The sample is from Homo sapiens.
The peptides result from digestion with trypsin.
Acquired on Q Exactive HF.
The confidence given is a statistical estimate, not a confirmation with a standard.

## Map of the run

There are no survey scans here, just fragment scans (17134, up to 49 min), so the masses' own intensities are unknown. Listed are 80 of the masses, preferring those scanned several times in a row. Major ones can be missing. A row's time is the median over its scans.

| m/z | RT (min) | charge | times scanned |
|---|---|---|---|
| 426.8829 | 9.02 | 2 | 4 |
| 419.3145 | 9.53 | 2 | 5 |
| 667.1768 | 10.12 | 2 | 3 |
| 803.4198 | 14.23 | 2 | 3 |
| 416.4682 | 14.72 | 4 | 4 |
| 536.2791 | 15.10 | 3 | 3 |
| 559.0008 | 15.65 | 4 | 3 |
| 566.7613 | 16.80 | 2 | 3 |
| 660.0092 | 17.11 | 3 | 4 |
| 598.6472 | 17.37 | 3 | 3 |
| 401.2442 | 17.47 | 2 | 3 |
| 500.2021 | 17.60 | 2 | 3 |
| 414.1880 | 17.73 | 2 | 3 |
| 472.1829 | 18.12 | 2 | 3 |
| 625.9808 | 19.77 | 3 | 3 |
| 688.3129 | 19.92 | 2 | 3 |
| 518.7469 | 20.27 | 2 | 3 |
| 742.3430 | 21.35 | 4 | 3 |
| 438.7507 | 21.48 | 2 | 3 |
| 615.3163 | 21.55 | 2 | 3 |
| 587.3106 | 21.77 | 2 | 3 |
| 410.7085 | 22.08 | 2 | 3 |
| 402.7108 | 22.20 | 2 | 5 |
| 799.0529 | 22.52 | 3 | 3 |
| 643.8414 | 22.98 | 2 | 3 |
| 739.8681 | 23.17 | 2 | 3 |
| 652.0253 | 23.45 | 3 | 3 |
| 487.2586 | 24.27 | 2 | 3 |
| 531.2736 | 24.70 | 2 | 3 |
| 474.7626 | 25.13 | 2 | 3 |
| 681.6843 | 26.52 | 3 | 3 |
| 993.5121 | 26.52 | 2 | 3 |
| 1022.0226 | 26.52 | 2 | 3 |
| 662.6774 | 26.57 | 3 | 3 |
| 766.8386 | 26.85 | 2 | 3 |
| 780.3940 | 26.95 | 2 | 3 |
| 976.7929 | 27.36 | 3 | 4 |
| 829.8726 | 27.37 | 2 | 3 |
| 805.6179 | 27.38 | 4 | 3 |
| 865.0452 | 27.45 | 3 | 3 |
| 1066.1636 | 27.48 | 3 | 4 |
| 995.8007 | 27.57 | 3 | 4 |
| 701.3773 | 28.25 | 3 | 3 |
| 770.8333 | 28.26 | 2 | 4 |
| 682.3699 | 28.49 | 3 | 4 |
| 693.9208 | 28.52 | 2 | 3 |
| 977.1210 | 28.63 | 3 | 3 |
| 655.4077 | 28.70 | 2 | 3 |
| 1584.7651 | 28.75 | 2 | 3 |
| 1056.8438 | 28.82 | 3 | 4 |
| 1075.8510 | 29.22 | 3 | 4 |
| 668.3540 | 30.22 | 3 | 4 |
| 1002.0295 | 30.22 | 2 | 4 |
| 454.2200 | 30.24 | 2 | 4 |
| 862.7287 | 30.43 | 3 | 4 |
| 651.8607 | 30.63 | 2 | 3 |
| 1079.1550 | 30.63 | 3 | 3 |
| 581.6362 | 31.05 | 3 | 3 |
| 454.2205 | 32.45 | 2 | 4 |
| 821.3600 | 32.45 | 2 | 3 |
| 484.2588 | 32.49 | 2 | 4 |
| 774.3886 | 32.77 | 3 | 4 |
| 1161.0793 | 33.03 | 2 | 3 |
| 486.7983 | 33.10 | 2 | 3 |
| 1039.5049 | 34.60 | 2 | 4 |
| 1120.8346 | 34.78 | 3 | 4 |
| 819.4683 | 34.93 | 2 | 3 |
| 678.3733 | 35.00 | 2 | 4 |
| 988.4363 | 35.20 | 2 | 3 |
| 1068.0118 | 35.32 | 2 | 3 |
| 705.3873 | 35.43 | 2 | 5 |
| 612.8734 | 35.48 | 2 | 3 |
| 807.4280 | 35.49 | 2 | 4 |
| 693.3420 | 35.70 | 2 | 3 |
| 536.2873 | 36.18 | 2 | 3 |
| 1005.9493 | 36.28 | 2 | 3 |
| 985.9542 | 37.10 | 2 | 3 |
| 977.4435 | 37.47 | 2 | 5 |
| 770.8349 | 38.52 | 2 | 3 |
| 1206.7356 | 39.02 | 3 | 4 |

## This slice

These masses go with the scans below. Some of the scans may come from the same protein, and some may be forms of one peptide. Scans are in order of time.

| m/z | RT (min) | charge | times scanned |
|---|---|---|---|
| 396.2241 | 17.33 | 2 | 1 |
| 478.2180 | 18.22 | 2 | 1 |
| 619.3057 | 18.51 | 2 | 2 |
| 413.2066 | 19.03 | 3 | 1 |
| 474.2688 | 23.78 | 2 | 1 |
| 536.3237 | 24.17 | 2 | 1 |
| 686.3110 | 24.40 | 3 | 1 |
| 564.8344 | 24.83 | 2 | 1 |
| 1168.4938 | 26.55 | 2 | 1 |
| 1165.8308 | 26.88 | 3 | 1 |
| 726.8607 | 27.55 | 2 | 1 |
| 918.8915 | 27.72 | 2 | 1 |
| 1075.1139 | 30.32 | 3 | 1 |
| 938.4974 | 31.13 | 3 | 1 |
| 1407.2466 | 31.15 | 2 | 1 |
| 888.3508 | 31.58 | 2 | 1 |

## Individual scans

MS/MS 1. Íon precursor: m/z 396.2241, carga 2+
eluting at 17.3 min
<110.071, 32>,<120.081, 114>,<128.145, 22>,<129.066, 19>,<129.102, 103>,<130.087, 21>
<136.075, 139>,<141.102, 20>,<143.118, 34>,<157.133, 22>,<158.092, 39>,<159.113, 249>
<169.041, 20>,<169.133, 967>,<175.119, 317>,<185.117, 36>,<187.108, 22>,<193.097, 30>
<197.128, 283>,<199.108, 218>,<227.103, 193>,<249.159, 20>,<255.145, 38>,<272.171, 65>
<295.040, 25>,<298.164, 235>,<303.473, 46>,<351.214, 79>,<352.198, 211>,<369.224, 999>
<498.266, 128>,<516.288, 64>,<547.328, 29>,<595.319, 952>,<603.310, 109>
Likeliest peptide: PVPEPPR
Match confidence: 99%
Could also be: none
Protein: Mucin-5AC (MUC5AC, P98088)
Ions assigned: 158.092 [y1-NH3+], 169.133 [a2+], 175.119 [y1+], 197.128 [b2+], 199.108 [int PE-CO], 227.103 [int PE], 255.145 [y2-NH3+], 272.171 [y2+], 298.164 [y5++], 351.214 [y3-H2O+], 352.198 [y3-NH3+], 369.224 [y3+], 498.266 [y4+], 595.319 [y5+]

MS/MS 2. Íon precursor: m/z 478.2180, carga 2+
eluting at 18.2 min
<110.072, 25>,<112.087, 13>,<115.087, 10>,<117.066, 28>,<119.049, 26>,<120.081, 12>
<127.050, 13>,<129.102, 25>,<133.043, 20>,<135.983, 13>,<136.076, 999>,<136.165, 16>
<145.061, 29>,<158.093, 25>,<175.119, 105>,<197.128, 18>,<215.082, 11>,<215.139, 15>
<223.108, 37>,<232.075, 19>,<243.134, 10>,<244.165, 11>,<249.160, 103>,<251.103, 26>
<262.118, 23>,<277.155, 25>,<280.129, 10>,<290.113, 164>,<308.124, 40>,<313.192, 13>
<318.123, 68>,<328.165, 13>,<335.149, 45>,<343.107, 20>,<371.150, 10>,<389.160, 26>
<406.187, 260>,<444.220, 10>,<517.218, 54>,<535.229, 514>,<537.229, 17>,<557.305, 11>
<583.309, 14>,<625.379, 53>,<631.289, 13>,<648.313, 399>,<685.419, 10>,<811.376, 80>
Likeliest peptide: GSYLEAC(cam)R
Match confidence: 99%
Could also be: none
Protein: Mucin-5AC (MUC5AC, P98088)
Ions assigned: 112.087 [R-NH3 immonium], 117.066 [a2+], 127.050 [b2-H2O+], 133.043 [C(cam) immonium], 136.076 [Y immonium], 145.061 [b2+], 158.093 [y1-NH3+], 175.119 [y1+], 215.139 [int LE-CO], 223.108 [int SY-CO], 232.075 [int AC(cam)], 243.134 [int LE], 249.160 [int YL-CO], 251.103 [int SY], 277.155 [int YL], 280.129 [a3+], 290.113 [b3-H2O+], 308.124 [b3+], 318.123 [y2-NH3+], 335.149 [y2+], 389.160 [y3-NH3+], 406.187 [y3+], 517.218 [y4-H2O+], 535.229 [y4+], 631.289 [y5-NH3+], 648.313 [y5+], 811.376 [y6+]

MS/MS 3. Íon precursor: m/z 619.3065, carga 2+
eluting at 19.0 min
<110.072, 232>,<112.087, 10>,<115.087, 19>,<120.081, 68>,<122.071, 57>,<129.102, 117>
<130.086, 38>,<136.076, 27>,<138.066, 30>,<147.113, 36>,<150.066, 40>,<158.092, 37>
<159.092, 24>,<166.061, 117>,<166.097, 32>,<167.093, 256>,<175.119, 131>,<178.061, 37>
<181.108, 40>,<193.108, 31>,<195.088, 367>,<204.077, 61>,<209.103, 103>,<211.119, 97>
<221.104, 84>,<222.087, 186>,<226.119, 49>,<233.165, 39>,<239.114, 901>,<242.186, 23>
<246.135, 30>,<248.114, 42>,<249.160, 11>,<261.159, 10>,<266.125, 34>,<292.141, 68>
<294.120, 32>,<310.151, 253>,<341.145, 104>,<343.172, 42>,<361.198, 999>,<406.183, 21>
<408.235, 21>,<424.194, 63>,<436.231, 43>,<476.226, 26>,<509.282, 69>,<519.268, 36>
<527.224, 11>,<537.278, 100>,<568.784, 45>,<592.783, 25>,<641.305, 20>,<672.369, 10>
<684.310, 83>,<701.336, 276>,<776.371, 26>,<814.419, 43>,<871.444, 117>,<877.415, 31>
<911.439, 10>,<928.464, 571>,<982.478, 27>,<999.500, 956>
Likeliest peptide: THAGGLPQDWR
Match confidence: 99%
Could also be: none
Protein: Mucin-5AC (MUC5AC, P98088)
Ions assigned: 110.072 [H immonium], 112.087 [R-NH3 immonium], 158.092 [y1-NH3+], 159.092 [W immonium], 175.119 [y1+], 181.108 [int HA-CO], 209.103 [int HA], 211.119 [a2+], 221.104 [b2-H2O+], 226.119 [int PQ], 239.114 [b2+], 266.125 [int HAG], 292.141 [b3-H2O+], 310.151 [b3+], 341.145 [int PQD], 361.198 [y2+], 406.183 [b5-H2O+], 424.194 [b5+], 476.226 [y3+], 509.282 [a6+], 519.268 [b6-H2O+], 527.224 [int PQDW], 537.278 [b6+], 568.784 [y10++], 684.310 [y5-NH3+], 701.336 [y5+], 814.419 [y6+], 871.444 [y7+], 877.415 [b9+], 911.439 [y8-NH3+], 928.464 [y8+], 982.478 [y9-NH3+], 999.500 [y9+]

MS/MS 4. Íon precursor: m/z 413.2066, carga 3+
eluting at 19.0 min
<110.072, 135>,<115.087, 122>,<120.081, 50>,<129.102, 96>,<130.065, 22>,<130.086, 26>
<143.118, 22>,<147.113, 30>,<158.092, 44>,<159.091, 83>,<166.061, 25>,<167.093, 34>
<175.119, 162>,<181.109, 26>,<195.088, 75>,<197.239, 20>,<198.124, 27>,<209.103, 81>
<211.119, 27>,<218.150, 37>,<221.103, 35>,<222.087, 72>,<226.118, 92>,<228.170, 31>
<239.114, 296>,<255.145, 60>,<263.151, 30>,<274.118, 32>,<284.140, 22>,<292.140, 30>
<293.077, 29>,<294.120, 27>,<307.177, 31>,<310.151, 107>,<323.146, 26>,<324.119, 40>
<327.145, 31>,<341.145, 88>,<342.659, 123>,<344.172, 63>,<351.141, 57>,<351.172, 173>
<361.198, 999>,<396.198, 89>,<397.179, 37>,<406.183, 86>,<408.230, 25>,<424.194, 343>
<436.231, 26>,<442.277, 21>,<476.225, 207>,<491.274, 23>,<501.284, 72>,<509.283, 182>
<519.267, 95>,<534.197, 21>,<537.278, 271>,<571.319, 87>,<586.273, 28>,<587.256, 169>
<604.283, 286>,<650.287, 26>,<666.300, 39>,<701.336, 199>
Same neutral mass as scan 3, in a different charge state and at about the same time. Recurring here: scan 3's b2+, b3+, b5+, b6+, y1+, y2+, y3+ and y5+.
Likeliest peptide: THAGGLPQDWR
Match confidence: 99%
Could also be: none
Protein: Mucin-5AC (MUC5AC, P98088)
Ions assigned: 110.072 [H immonium], 158.092 [y1-NH3+], 159.091 [W immonium], 175.119 [y1+], 181.109 [int HA-CO], 198.124 [int PQ-CO], 209.103 [int HA], 211.119 [a2+], 221.103 [b2-H2O+], 226.118 [int PQ], 239.114 [b2+], 292.140 [b3-H2O+], 310.151 [b3+], 323.146 [int HAGG], 341.145 [int PQD], 342.659 [y5-NH3++], 344.172 [y2-NH3+], 351.172 [y5++], 361.198 [y2+], 396.198 [a5+], 406.183 [b5-H2O+], 424.194 [b5+], 476.225 [y3+], 509.283 [a6+], 519.267 [b6-H2O+], 537.278 [b6+], 586.273 [y4-H2O+], 587.256 [y4-NH3+], 604.283 [y4+], 701.336 [y5+]

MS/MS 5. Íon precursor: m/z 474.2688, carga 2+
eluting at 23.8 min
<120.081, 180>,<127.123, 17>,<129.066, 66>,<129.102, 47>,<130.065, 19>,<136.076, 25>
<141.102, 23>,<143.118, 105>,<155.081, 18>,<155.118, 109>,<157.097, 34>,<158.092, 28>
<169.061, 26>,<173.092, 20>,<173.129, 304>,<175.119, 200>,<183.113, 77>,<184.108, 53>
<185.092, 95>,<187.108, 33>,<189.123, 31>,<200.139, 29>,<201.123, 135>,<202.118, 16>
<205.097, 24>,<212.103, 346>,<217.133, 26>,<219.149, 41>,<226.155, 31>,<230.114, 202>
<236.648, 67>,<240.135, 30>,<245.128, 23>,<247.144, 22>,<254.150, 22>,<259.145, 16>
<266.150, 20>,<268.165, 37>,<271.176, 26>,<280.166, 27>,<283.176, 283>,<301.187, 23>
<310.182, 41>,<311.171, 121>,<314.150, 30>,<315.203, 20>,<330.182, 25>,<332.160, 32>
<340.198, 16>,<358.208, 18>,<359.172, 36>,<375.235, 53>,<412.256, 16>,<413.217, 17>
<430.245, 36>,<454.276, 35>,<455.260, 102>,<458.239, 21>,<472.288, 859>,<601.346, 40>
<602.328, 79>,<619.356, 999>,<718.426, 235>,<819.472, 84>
Likeliest peptide: GATVFPSLR
Match confidence: 99%
Could also be: none
Protein: Mucin-5AC (MUC5AC, P98088)
Ions assigned: 120.081 [F immonium], 129.066 [b2+], 155.081 [int AT-H2O], 157.097 [int PS-CO], 158.092 [y1-NH3+], 173.092 [int AT], 173.129 [int TV-CO], 175.119 [y1+], 183.113 [int TV-H2O], 185.092 [int PS], 201.123 [int TV], 202.118 [a3+], 212.103 [b3-H2O+], 217.133 [int FP-CO], 219.149 [int VF-CO], 230.114 [b3+], 236.648 [y4++], 245.128 [int FP], 247.144 [int VF], 271.176 [y2-NH3+], 310.182 [y5++], 311.171 [b4-H2O+], 314.150 [int FPS-H2O], 332.160 [int FPS], 358.208 [y3-NH3+], 375.235 [y3+], 454.276 [y4-H2O+], 455.260 [y4-NH3+], 458.239 [b5-H2O+], 472.288 [y4+], 601.346 [y5-H2O+], 602.328 [y5-NH3+], 619.356 [y5+], 718.426 [y6+], 819.472 [y7+]

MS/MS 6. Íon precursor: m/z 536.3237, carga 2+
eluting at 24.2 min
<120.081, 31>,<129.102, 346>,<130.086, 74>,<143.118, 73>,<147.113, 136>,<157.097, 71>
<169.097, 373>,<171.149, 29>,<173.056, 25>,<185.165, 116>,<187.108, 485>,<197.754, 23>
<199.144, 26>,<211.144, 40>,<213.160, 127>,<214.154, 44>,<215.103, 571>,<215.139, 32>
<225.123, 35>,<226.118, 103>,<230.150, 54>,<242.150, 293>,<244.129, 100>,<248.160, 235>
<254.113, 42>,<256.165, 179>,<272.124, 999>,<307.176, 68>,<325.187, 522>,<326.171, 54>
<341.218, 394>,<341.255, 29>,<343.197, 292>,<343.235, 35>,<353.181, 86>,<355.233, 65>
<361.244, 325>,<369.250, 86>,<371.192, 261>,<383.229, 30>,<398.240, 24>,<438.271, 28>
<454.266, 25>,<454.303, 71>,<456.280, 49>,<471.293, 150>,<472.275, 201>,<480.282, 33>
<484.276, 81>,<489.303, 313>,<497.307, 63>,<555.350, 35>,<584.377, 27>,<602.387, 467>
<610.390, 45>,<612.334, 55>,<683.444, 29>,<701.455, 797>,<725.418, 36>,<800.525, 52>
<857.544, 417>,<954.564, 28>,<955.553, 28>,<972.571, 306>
Likeliest peptide: VDGVVIQLTK
Match confidence: 99%
Could also be: none
Protein: Mucin-5AC (MUC5AC, P98088)
Ions assigned: 129.102 [y1-H2O+], 130.086 [y1-NH3+], 147.113 [y1+], 157.097 [int GV], 171.149 [int VV-CO], 173.056 [int DG], 185.165 [int VI-CO], 187.108 [a2+], 199.144 [int VV], 213.160 [int VI], 214.154 [int IQ-CO], 215.103 [b2+], 215.139 [int LT], 230.150 [y2-H2O+], 242.150 [int IQ], 244.129 [a3+], 248.160 [y2+], 254.113 [b3-H2O+], 256.165 [int GVV], 272.124 [b3+], 341.218 [int VIQ], 343.197 [a4+], 343.235 [y3-H2O+], 353.181 [b4-H2O+], 355.233 [int IQL], 361.244 [y3+], 369.250 [int GVVI], 371.192 [b4+], 454.303 [int VIQL], 456.280 [int IQLT], 471.293 [y4-H2O+], 472.275 [y4-NH3+], 489.303 [y4+], 584.377 [y5-H2O+], 602.387 [y5+], 683.444 [y6-H2O+], 701.455 [y6+], 800.525 [y7+], 857.544 [y8+], 954.564 [y9-H2O+], 955.553 [y9-NH3+], 972.571 [y9+]

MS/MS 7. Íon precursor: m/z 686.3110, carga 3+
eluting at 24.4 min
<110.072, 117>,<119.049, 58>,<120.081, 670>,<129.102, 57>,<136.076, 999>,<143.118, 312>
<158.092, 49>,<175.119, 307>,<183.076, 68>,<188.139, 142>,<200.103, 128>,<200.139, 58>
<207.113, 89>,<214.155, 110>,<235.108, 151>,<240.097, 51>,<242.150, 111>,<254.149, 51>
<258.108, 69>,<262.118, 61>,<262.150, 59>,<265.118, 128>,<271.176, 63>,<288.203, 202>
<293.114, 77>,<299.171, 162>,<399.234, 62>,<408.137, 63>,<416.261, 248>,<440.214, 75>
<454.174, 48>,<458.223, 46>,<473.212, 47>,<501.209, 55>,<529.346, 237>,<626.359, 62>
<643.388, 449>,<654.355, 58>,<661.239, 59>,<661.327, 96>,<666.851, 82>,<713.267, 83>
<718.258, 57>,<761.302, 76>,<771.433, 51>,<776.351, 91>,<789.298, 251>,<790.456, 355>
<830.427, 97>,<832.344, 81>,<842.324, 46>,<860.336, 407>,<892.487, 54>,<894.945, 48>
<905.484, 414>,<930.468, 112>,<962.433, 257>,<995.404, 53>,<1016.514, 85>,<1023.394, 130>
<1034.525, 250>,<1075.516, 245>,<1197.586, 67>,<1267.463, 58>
Likeliest peptide: FSEHC(cam)GAAYEDFNIQLR
Match confidence: 99%
Could also be: none
Protein: Mucin-5AC (MUC5AC, P98088)
Ions assigned: 110.072 [H immonium], 120.081 [F immonium], 136.076 [Y immonium], 158.092 [y1-NH3+], 175.119 [y1+], 200.103 [int GAA], 207.113 [a2+], 214.155 [int IQ-CO], 235.108 [b2+], 242.150 [int IQ], 262.118 [int FN], 265.118 [int YE-CO], 271.176 [y2-NH3+], 288.203 [y2+], 293.114 [int YE], 399.234 [y3-NH3+], 408.137 [int YED], 416.261 [y3+], 473.212 [a4+], 501.209 [b4+], 529.346 [y4+], 626.359 [y5-NH3+], 643.388 [y5+], 661.239 [b5+], 661.327 [y11-H2O++], 718.258 [b6+], 761.302 [a7+], 789.298 [b7+], 790.456 [y6+], 832.344 [a8+], 842.324 [b8-H2O+], 860.336 [b8+], 905.484 [y7+], 995.404 [a9+], 1016.514 [y8-H2O+], 1023.394 [b9+], 1034.525 [y8+], 1197.586 [y9+], 1267.463 [b11+]

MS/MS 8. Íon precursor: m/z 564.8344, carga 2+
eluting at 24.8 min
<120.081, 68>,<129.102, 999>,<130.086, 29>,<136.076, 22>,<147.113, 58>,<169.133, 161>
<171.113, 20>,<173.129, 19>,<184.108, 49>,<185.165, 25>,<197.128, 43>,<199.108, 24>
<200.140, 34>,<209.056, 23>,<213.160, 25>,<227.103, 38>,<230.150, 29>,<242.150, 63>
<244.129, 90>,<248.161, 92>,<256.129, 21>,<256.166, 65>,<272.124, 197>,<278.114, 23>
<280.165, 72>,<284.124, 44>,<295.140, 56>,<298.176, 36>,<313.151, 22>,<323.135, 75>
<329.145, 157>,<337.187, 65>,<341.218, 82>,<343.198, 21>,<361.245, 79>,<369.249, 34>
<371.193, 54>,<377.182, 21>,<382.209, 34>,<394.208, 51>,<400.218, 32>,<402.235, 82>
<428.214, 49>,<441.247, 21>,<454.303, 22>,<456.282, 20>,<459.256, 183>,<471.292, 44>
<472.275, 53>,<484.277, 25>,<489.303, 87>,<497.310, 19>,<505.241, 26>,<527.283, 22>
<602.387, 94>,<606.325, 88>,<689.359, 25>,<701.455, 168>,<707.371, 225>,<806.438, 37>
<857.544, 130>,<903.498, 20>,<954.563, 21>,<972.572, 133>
Relative to scan 6, this peptide measures about 57.02 Da heavier. Shared peaks include scan 6's y1+, y2+, y3+, y4+, y5+, y6+, y8+ and y9+. Moved by the same mass: that scan's b2+ to 272.124, b3+ to 329.145, b4+ to 428.214.
Likeliest peptide: (cam)-VDGVVIQLTK
Match confidence: 85%
Could also be: none
Protein: Mucin-5AC (MUC5AC, P98088)
Ions assigned: 129.102 [a1+], 130.086 [y1-NH3+], 147.113 [y1+], 185.165 [int VI-CO], 213.160 [int VI], 230.150 [y2-H2O+], 242.150 [int IQ], 244.129 [a2+], 248.161 [y2+], 256.166 [int GVV], 272.124 [b2+], 329.145 [b3+], 341.218 [int VIQ], 343.198 [int QLT], 361.245 [y3+], 369.249 [int GVVI], 371.193 [int DGVV], 400.218 [a4+], 428.214 [b4+], 454.303 [int VIQL], 456.282 [int IQLT], 471.292 [y4-H2O+], 472.275 [y4-NH3+], 489.303 [y4+], 527.283 [b5+], 602.387 [y5+], 701.455 [y6+], 857.544 [y8+], 954.563 [y9-H2O+], 972.572 [y9+]

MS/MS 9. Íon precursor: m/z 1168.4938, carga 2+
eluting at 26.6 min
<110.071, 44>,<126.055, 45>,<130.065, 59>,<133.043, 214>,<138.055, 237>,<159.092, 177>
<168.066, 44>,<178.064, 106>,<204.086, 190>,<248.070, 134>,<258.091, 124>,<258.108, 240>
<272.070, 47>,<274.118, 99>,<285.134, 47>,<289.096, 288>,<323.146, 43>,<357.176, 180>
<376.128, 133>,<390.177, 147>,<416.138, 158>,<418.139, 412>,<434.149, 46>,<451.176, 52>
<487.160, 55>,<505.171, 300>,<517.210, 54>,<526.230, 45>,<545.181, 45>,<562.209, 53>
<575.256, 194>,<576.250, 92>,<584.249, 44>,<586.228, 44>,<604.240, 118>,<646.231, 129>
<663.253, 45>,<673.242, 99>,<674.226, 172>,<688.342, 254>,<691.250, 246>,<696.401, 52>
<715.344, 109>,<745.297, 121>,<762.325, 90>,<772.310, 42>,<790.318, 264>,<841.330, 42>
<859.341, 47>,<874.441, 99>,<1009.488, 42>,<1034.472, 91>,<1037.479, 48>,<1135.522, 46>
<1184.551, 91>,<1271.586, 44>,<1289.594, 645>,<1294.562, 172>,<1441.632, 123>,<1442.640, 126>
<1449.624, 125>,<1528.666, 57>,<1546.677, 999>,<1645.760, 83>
Likeliest peptide: WSC(cam)QEVPC(cam)PGTC(cam)SVLGGAHFS
Match confidence: 99%
Could also be: none
Protein: Mucin-5AC (MUC5AC, P98088)
Ions assigned: 110.071 [H immonium], 133.043 [C(cam) immonium], 159.092 [W immonium], 248.070 [int SC(cam)], 258.091 [int PC(cam)], 258.108 [int QE], 274.118 [b2+], 285.134 [int HF], 289.096 [int C(cam)Q], 323.146 [int GGAH], 357.176 [int QEV], 376.128 [int SC(cam)Q], 390.177 [y3+], 416.138 [b3-H2O+], 418.139 [int C(cam)QE], 434.149 [b3+], 505.171 [int SC(cam)QE], 517.210 [int C(cam)QEV], 545.181 [b4-NH3+], 562.209 [b4+], 575.256 [y6+], 663.253 [a5+], 673.242 [b5-H2O+], 674.226 [b5-NH3+], 688.342 [y7+], 691.250 [b5+], 762.325 [a6+], 772.310 [b6-H2O+], 790.318 [b6+], 874.441 [y9+], 1034.472 [y10+], 1135.522 [y11+], 1271.586 [y13-H2O+], 1289.594 [y13+], 1449.624 [y14+], 1528.666 [y15-H2O+], 1546.677 [y15+]

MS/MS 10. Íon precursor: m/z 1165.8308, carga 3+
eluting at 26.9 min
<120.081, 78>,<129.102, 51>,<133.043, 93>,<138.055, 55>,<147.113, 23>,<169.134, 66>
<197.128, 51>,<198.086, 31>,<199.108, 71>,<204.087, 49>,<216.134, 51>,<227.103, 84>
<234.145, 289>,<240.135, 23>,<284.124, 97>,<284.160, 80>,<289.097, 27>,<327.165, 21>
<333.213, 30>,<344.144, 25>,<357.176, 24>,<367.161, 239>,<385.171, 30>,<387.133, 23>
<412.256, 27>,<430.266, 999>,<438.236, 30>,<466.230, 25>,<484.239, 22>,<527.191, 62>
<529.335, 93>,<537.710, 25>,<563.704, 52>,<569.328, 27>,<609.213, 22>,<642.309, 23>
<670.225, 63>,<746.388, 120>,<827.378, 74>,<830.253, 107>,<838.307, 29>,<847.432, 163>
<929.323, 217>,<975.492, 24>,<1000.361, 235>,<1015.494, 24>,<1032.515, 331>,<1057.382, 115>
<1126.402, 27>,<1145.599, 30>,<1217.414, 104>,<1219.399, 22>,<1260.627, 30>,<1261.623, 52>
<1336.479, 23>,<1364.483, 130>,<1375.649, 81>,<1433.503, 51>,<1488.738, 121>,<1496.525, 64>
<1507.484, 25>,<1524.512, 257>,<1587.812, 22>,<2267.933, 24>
Likeliest peptide: (cam)-AC(cam)EDHC(cam)VAGC(cam)FC(cam)PEGTVLDDIGQTGC(cam)VPVSK
Match confidence: 85%
Could also be: none
Protein: Mucin-5AC (MUC5AC, P98088)
Ions assigned: 120.081 [F immonium], 129.102 [y1-H2O+], 133.043 [C(cam) immonium], 147.113 [y1+], 169.134 [int VP-CO], 197.128 [int VP], 199.108 [int PE-CO], 216.134 [y2-H2O+], 227.103 [int PE], 234.145 [y2+], 284.124 [int PEG], 284.160 [int PVS], 289.097 [b2+], 333.213 [y3+], 344.144 [int LDD], 385.171 [int PEGT], 387.133 [int C(cam)PE], 412.256 [y4-H2O+], 430.266 [y4+], 484.239 [int PEGTV], 529.335 [y5+], 609.213 [b10++], 670.225 [b5+], 746.388 [y7+], 830.253 [b6+], 847.432 [y8+], 929.323 [b7+], 975.492 [y9+], 1000.361 [b8+], 1015.494 [y10-NH3+], 1032.515 [y10+], 1057.382 [b9+], 1145.599 [y11+], 1217.414 [b10+], 1260.627 [y12+], 1336.479 [a11+], 1364.483 [b11+], 1375.649 [y13+], 1488.738 [y14+], 1496.525 [a12+], 1524.512 [b12+], 1587.812 [y15+]

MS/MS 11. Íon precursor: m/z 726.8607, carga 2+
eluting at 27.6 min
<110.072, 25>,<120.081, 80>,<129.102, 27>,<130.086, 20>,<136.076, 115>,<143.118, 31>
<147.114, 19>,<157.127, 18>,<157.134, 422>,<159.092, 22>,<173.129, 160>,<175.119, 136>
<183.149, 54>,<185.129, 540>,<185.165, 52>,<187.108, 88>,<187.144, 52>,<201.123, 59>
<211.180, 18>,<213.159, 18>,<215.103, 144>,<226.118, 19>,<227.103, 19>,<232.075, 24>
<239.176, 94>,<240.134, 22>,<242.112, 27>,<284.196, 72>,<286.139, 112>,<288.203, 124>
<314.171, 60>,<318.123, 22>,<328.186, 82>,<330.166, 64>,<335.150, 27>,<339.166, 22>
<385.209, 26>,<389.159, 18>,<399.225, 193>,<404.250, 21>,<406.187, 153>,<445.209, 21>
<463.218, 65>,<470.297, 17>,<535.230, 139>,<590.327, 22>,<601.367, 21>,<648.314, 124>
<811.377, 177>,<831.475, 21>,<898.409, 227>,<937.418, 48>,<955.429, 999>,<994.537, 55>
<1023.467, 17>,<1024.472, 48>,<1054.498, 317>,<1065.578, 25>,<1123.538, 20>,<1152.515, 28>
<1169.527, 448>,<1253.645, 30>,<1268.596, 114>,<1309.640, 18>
Relative to scan 2, this peptide measures about 497.29 Da heavier. Shared peaks include that scan's y1+, y2+, y3+, y4+, y5+ and y6+.
Likeliest peptide: ALVDVGSYLEAC(cam)R
Match confidence: 99%
Could also be: none
Protein: Mucin-5AC (MUC5AC, P98088)
Ions assigned: 136.076 [Y immonium], 157.134 [a2+], 175.119 [y1+], 185.129 [b2+], 185.165 [int LV-CO], 187.108 [int VD-CO], 213.159 [int LV], 215.103 [int VD], 232.075 [int AC(cam)], 284.196 [b3+], 314.171 [int VDV], 318.123 [y2-NH3+], 328.186 [int LVD], 335.150 [y2+], 389.159 [y3-NH3+], 399.225 [b4+], 406.187 [y3+], 535.230 [y4+], 648.314 [y5+], 811.377 [y6+], 898.409 [y7+], 937.418 [y8-H2O+], 955.429 [y8+], 1054.498 [y9+], 1169.527 [y10+], 1268.596 [y11+]

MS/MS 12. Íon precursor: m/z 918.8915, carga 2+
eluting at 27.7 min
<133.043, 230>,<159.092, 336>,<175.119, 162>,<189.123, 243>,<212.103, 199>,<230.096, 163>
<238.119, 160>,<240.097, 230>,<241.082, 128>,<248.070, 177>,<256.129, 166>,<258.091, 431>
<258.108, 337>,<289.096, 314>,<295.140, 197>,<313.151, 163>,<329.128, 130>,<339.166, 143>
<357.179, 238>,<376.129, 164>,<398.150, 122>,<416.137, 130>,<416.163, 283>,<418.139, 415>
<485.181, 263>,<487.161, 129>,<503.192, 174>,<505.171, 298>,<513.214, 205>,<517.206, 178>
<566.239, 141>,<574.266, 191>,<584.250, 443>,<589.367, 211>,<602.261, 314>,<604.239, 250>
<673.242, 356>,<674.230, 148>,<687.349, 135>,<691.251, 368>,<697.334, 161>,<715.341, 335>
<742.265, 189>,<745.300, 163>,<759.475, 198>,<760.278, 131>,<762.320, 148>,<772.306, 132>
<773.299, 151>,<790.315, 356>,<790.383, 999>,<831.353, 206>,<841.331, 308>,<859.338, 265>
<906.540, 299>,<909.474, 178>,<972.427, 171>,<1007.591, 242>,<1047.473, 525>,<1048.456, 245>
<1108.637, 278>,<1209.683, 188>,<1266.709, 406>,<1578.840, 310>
Compared with scan 9, the neutral mass is about 499.20 Da lighter. Recurring here: that scan's b5+ and b6+. Moved by the same mass: scan 9's y13+ to 790.383 (y8+ here), y15+ to 1047.473 (y10+ here).
Likeliest peptide: WSC(cam)QEVPC(cam)PGTC(cam)SVLG
Match confidence: 80%
Could also be: none
Protein: Mucin-5AC (MUC5AC, P98088), if the peptide is right
Ions assigned: 133.043 [C(cam) immonium], 159.092 [W immonium], 189.123 [y2+], 238.119 [int PGT-H2O], 256.129 [int PGT], 339.166 [int QEV-H2O], 357.179 [int QEV], 376.129 [int SC(cam)Q], 416.137 [b3-H2O+], 416.163 [int C(cam)PGT], 418.139 [int C(cam)QE], 503.192 [int PGTC(cam)S], 505.171 [int SC(cam)QE], 513.214 [int PC(cam)PGT], 517.206 [int C(cam)QEV], 602.261 [int PGTC(cam)SV], 673.242 [b5-H2O+], 674.230 [b5-NH3+], 691.251 [b5+], 762.320 [a6+], 772.306 [b6-H2O+], 773.299 [b6-NH3+], 790.315 [b6+], 790.383 [y8+], 1047.473 [y10+]

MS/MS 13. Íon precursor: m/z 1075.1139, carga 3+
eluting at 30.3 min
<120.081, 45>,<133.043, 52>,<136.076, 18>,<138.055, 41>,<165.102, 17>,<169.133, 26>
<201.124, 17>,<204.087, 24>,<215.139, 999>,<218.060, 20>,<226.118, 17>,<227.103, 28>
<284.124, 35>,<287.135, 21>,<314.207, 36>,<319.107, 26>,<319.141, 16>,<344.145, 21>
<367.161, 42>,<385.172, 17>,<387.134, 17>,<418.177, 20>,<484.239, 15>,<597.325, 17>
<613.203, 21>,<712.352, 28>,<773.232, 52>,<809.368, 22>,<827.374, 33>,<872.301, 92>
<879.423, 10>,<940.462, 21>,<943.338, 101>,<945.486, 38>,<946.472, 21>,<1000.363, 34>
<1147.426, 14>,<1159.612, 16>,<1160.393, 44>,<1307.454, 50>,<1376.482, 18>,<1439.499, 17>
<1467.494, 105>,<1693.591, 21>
Likeliest peptide: AC(cam)EDHC(cam)VAGC(cam)FC(cam)PEGTVLDDIGQTGC(cam)VPV
Match confidence: 90%
Could also be: none
Protein: Mucin-5AC (MUC5AC, P98088)
Ions assigned: 120.081 [F immonium], 133.043 [C(cam) immonium], 201.124 [int TV], 215.139 [y2+], 218.060 [int GC(cam)], 227.103 [int PE], 284.124 [int PEG], 287.135 [int GQT], 314.207 [y3+], 319.107 [int TGC(cam)], 344.145 [int LDD], 385.172 [int PEGT], 387.134 [int C(cam)PE], 418.177 [int TGC(cam)V], 484.239 [int PEGTV], 597.325 [int PEGTVL], 613.203 [b5+], 773.232 [b6+], 872.301 [b7+], 943.338 [b8+], 1000.363 [b9+], 1147.426 [b20++], 1160.393 [b10+], 1307.454 [b11+], 1439.499 [a12+], 1467.494 [b12+], 1693.591 [b14+]

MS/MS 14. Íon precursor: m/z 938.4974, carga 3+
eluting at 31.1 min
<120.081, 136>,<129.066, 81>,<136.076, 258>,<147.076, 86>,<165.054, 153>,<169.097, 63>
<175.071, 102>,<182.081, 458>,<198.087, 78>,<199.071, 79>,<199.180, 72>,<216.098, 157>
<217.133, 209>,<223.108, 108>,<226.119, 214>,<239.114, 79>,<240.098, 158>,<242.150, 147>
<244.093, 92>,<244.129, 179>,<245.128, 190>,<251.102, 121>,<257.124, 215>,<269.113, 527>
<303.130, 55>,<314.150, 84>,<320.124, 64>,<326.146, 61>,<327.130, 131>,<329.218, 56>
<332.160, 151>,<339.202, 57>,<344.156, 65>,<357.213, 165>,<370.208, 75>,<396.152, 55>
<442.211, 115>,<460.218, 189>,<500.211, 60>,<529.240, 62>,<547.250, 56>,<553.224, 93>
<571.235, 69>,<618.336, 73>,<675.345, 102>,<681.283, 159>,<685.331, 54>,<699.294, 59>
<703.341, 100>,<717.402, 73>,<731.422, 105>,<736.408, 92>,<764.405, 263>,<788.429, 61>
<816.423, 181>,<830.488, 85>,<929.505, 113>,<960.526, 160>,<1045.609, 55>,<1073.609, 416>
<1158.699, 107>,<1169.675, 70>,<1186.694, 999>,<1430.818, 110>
Likeliest peptide: GSVLVNGHPVLLPFSQSGVLIQQSSSY
Match confidence: 90%
Could also be: none
Protein: Mucin-5AC (MUC5AC, P98088)
Ions assigned: 120.081 [F immonium], 136.076 [Y immonium], 147.076 [int SS-CO], 175.071 [int SS], 182.081 [y1+], 198.087 [int SQ-H2O], 216.098 [int SQ], 217.133 [int PF-CO], 226.119 [b3-H2O+], 242.150 [int IQ], 244.129 [b3+], 245.128 [int PF], 251.102 [y2-H2O+], 257.124 [int QQ], 269.113 [y2+], 303.130 [int SQS], 314.150 [int PFS-H2O], 326.146 [int QQS-H2O], 329.218 [a4+], 332.160 [int PFS], 339.202 [b4-H2O+], 344.156 [int QQS], 357.213 [b4+], 370.208 [int IQQ], 460.218 [int PFSQ], 547.250 [int PFSQS], 553.224 [y5-H2O+], 571.235 [y5+], 681.283 [y6-H2O+], 699.294 [y6+], 736.408 [a8+], 764.405 [b8+], 960.526 [b10+], 1045.609 [a11+], 1073.609 [b11+], 1158.699 [a12+], 1169.675 [b12-NH3+], 1186.694 [b12+], 1430.818 [b14+]

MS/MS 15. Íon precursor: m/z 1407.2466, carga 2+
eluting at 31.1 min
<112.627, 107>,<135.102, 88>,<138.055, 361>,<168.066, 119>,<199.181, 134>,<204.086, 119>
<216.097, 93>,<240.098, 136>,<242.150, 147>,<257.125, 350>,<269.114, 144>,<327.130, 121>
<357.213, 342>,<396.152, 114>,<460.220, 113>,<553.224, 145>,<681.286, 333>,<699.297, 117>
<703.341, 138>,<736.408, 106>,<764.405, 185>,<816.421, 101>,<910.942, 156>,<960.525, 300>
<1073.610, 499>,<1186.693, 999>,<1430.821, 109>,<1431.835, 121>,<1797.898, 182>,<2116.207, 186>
The same neutral mass as scan 14, at another charge and at about the same time. The peaks in common include that scan's b4+, b8+, b10+, b11+, b12+, b14+, y2+ and y6+.
Likeliest peptide: GSVLVNGHPVLLPFSQSGVLIQQSSSY
Match confidence: 90%
Could also be: none
Protein: Mucin-5AC (MUC5AC, P98088)
Ions assigned: 216.097 [int SQ], 242.150 [int IQ], 257.125 [int QQ], 269.114 [y2+], 357.213 [b4+], 460.220 [int PFSQ], 553.224 [y5-H2O+], 681.286 [y6-H2O+], 699.297 [y6+], 736.408 [a8+], 764.405 [b8+], 960.525 [b10+], 1073.610 [b11+], 1186.693 [b12+], 1430.821 [b14+], 1431.835 [b14+ isotope]

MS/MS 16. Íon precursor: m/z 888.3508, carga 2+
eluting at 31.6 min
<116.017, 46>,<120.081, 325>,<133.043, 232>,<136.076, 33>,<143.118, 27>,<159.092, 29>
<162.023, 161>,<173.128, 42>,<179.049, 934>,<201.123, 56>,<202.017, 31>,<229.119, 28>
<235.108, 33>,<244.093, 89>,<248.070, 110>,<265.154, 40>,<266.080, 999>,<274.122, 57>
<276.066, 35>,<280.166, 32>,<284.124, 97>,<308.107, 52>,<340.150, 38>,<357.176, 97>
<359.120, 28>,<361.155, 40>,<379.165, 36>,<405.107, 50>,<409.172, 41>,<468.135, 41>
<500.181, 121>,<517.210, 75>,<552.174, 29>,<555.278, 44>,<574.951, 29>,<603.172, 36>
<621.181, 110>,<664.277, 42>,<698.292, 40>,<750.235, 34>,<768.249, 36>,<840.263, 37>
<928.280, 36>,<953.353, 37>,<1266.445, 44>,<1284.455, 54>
Likeliest peptide: QDLC(cam)FC(cam)EDTDLLSC(cam)
Match confidence: 99%
Could also be: none
Protein: Mucin-5AC (MUC5AC, P98088)
Ions assigned: 120.081 [F immonium], 133.043 [C(cam) immonium], 173.128 [int LS-CO], 179.049 [y1+], 201.123 [int LS], 229.119 [int DL], 244.093 [b2+], 248.070 [y2-H2O+], 266.080 [y2+], 274.122 [int LC(cam)], 308.107 [int C(cam)F], 340.150 [b3-NH3+], 357.176 [b3+], 361.155 [y3-H2O+], 379.165 [y3+], 405.107 [int C(cam)ED], 468.135 [int C(cam)FC(cam)], 500.181 [b4-NH3+], 517.210 [b4+], 552.174 [int FC(cam)ED], 664.277 [b5+], 953.353 [b7+], 1266.445 [b10-H2O+], 1284.455 [b10+]

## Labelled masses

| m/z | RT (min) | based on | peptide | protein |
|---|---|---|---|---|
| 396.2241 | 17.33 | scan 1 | PVPEPPR | MUC5AC |
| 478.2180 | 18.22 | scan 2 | GSYLEAC(cam)R | MUC5AC |
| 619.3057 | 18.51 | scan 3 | THAGGLPQDWR | MUC5AC |
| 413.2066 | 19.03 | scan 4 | THAGGLPQDWR | MUC5AC |
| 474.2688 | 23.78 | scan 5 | GATVFPSLR | MUC5AC |
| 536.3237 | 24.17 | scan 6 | VDGVVIQLTK | MUC5AC |
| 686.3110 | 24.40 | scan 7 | FSEHC(cam)GAAYEDFNIQLR | MUC5AC |
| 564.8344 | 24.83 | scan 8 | (cam)-VDGVVIQLTK | MUC5AC |
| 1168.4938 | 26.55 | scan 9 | WSC(cam)QEVPC(cam)PGTC(cam)SVLGGAHFS | MUC5AC |
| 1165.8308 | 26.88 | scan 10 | (cam)-AC(cam)EDHC(cam)VAGC(cam)FC(cam)PEGTVLDDIGQTGC(cam)VPVSK | MUC5AC |
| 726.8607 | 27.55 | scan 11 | ALVDVGSYLEAC(cam)R | MUC5AC |
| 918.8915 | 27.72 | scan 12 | WSC(cam)QEVPC(cam)PGTC(cam)SVLG (uncertain) | MUC5AC, if the peptide is right |
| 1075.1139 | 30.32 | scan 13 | AC(cam)EDHC(cam)VAGC(cam)FC(cam)PEGTVLDDIGQTGC(cam)VPV | MUC5AC |
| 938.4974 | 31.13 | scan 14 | GSVLVNGHPVLLPFSQSGVLIQQSSSY | MUC5AC |
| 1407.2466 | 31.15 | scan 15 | GSVLVNGHPVLLPFSQSGVLIQQSSSY | MUC5AC |
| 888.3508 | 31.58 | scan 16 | QDLC(cam)FC(cam)EDTDLLSC(cam) | MUC5AC |

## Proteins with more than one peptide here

- Scans 1, 2, 3, 4, 5, 6, 7, 8, 9, 10, 11, 13, 14, 15 and 16: 12 peptides of Mucin-5AC (MUC5AC, P98088). These scans cover residues 56-64, 107-123, 140-176, 251-257, 280-306, 319-329, 363-393 and 423-443 of its 5654 residues. Scan 12 may belong here too.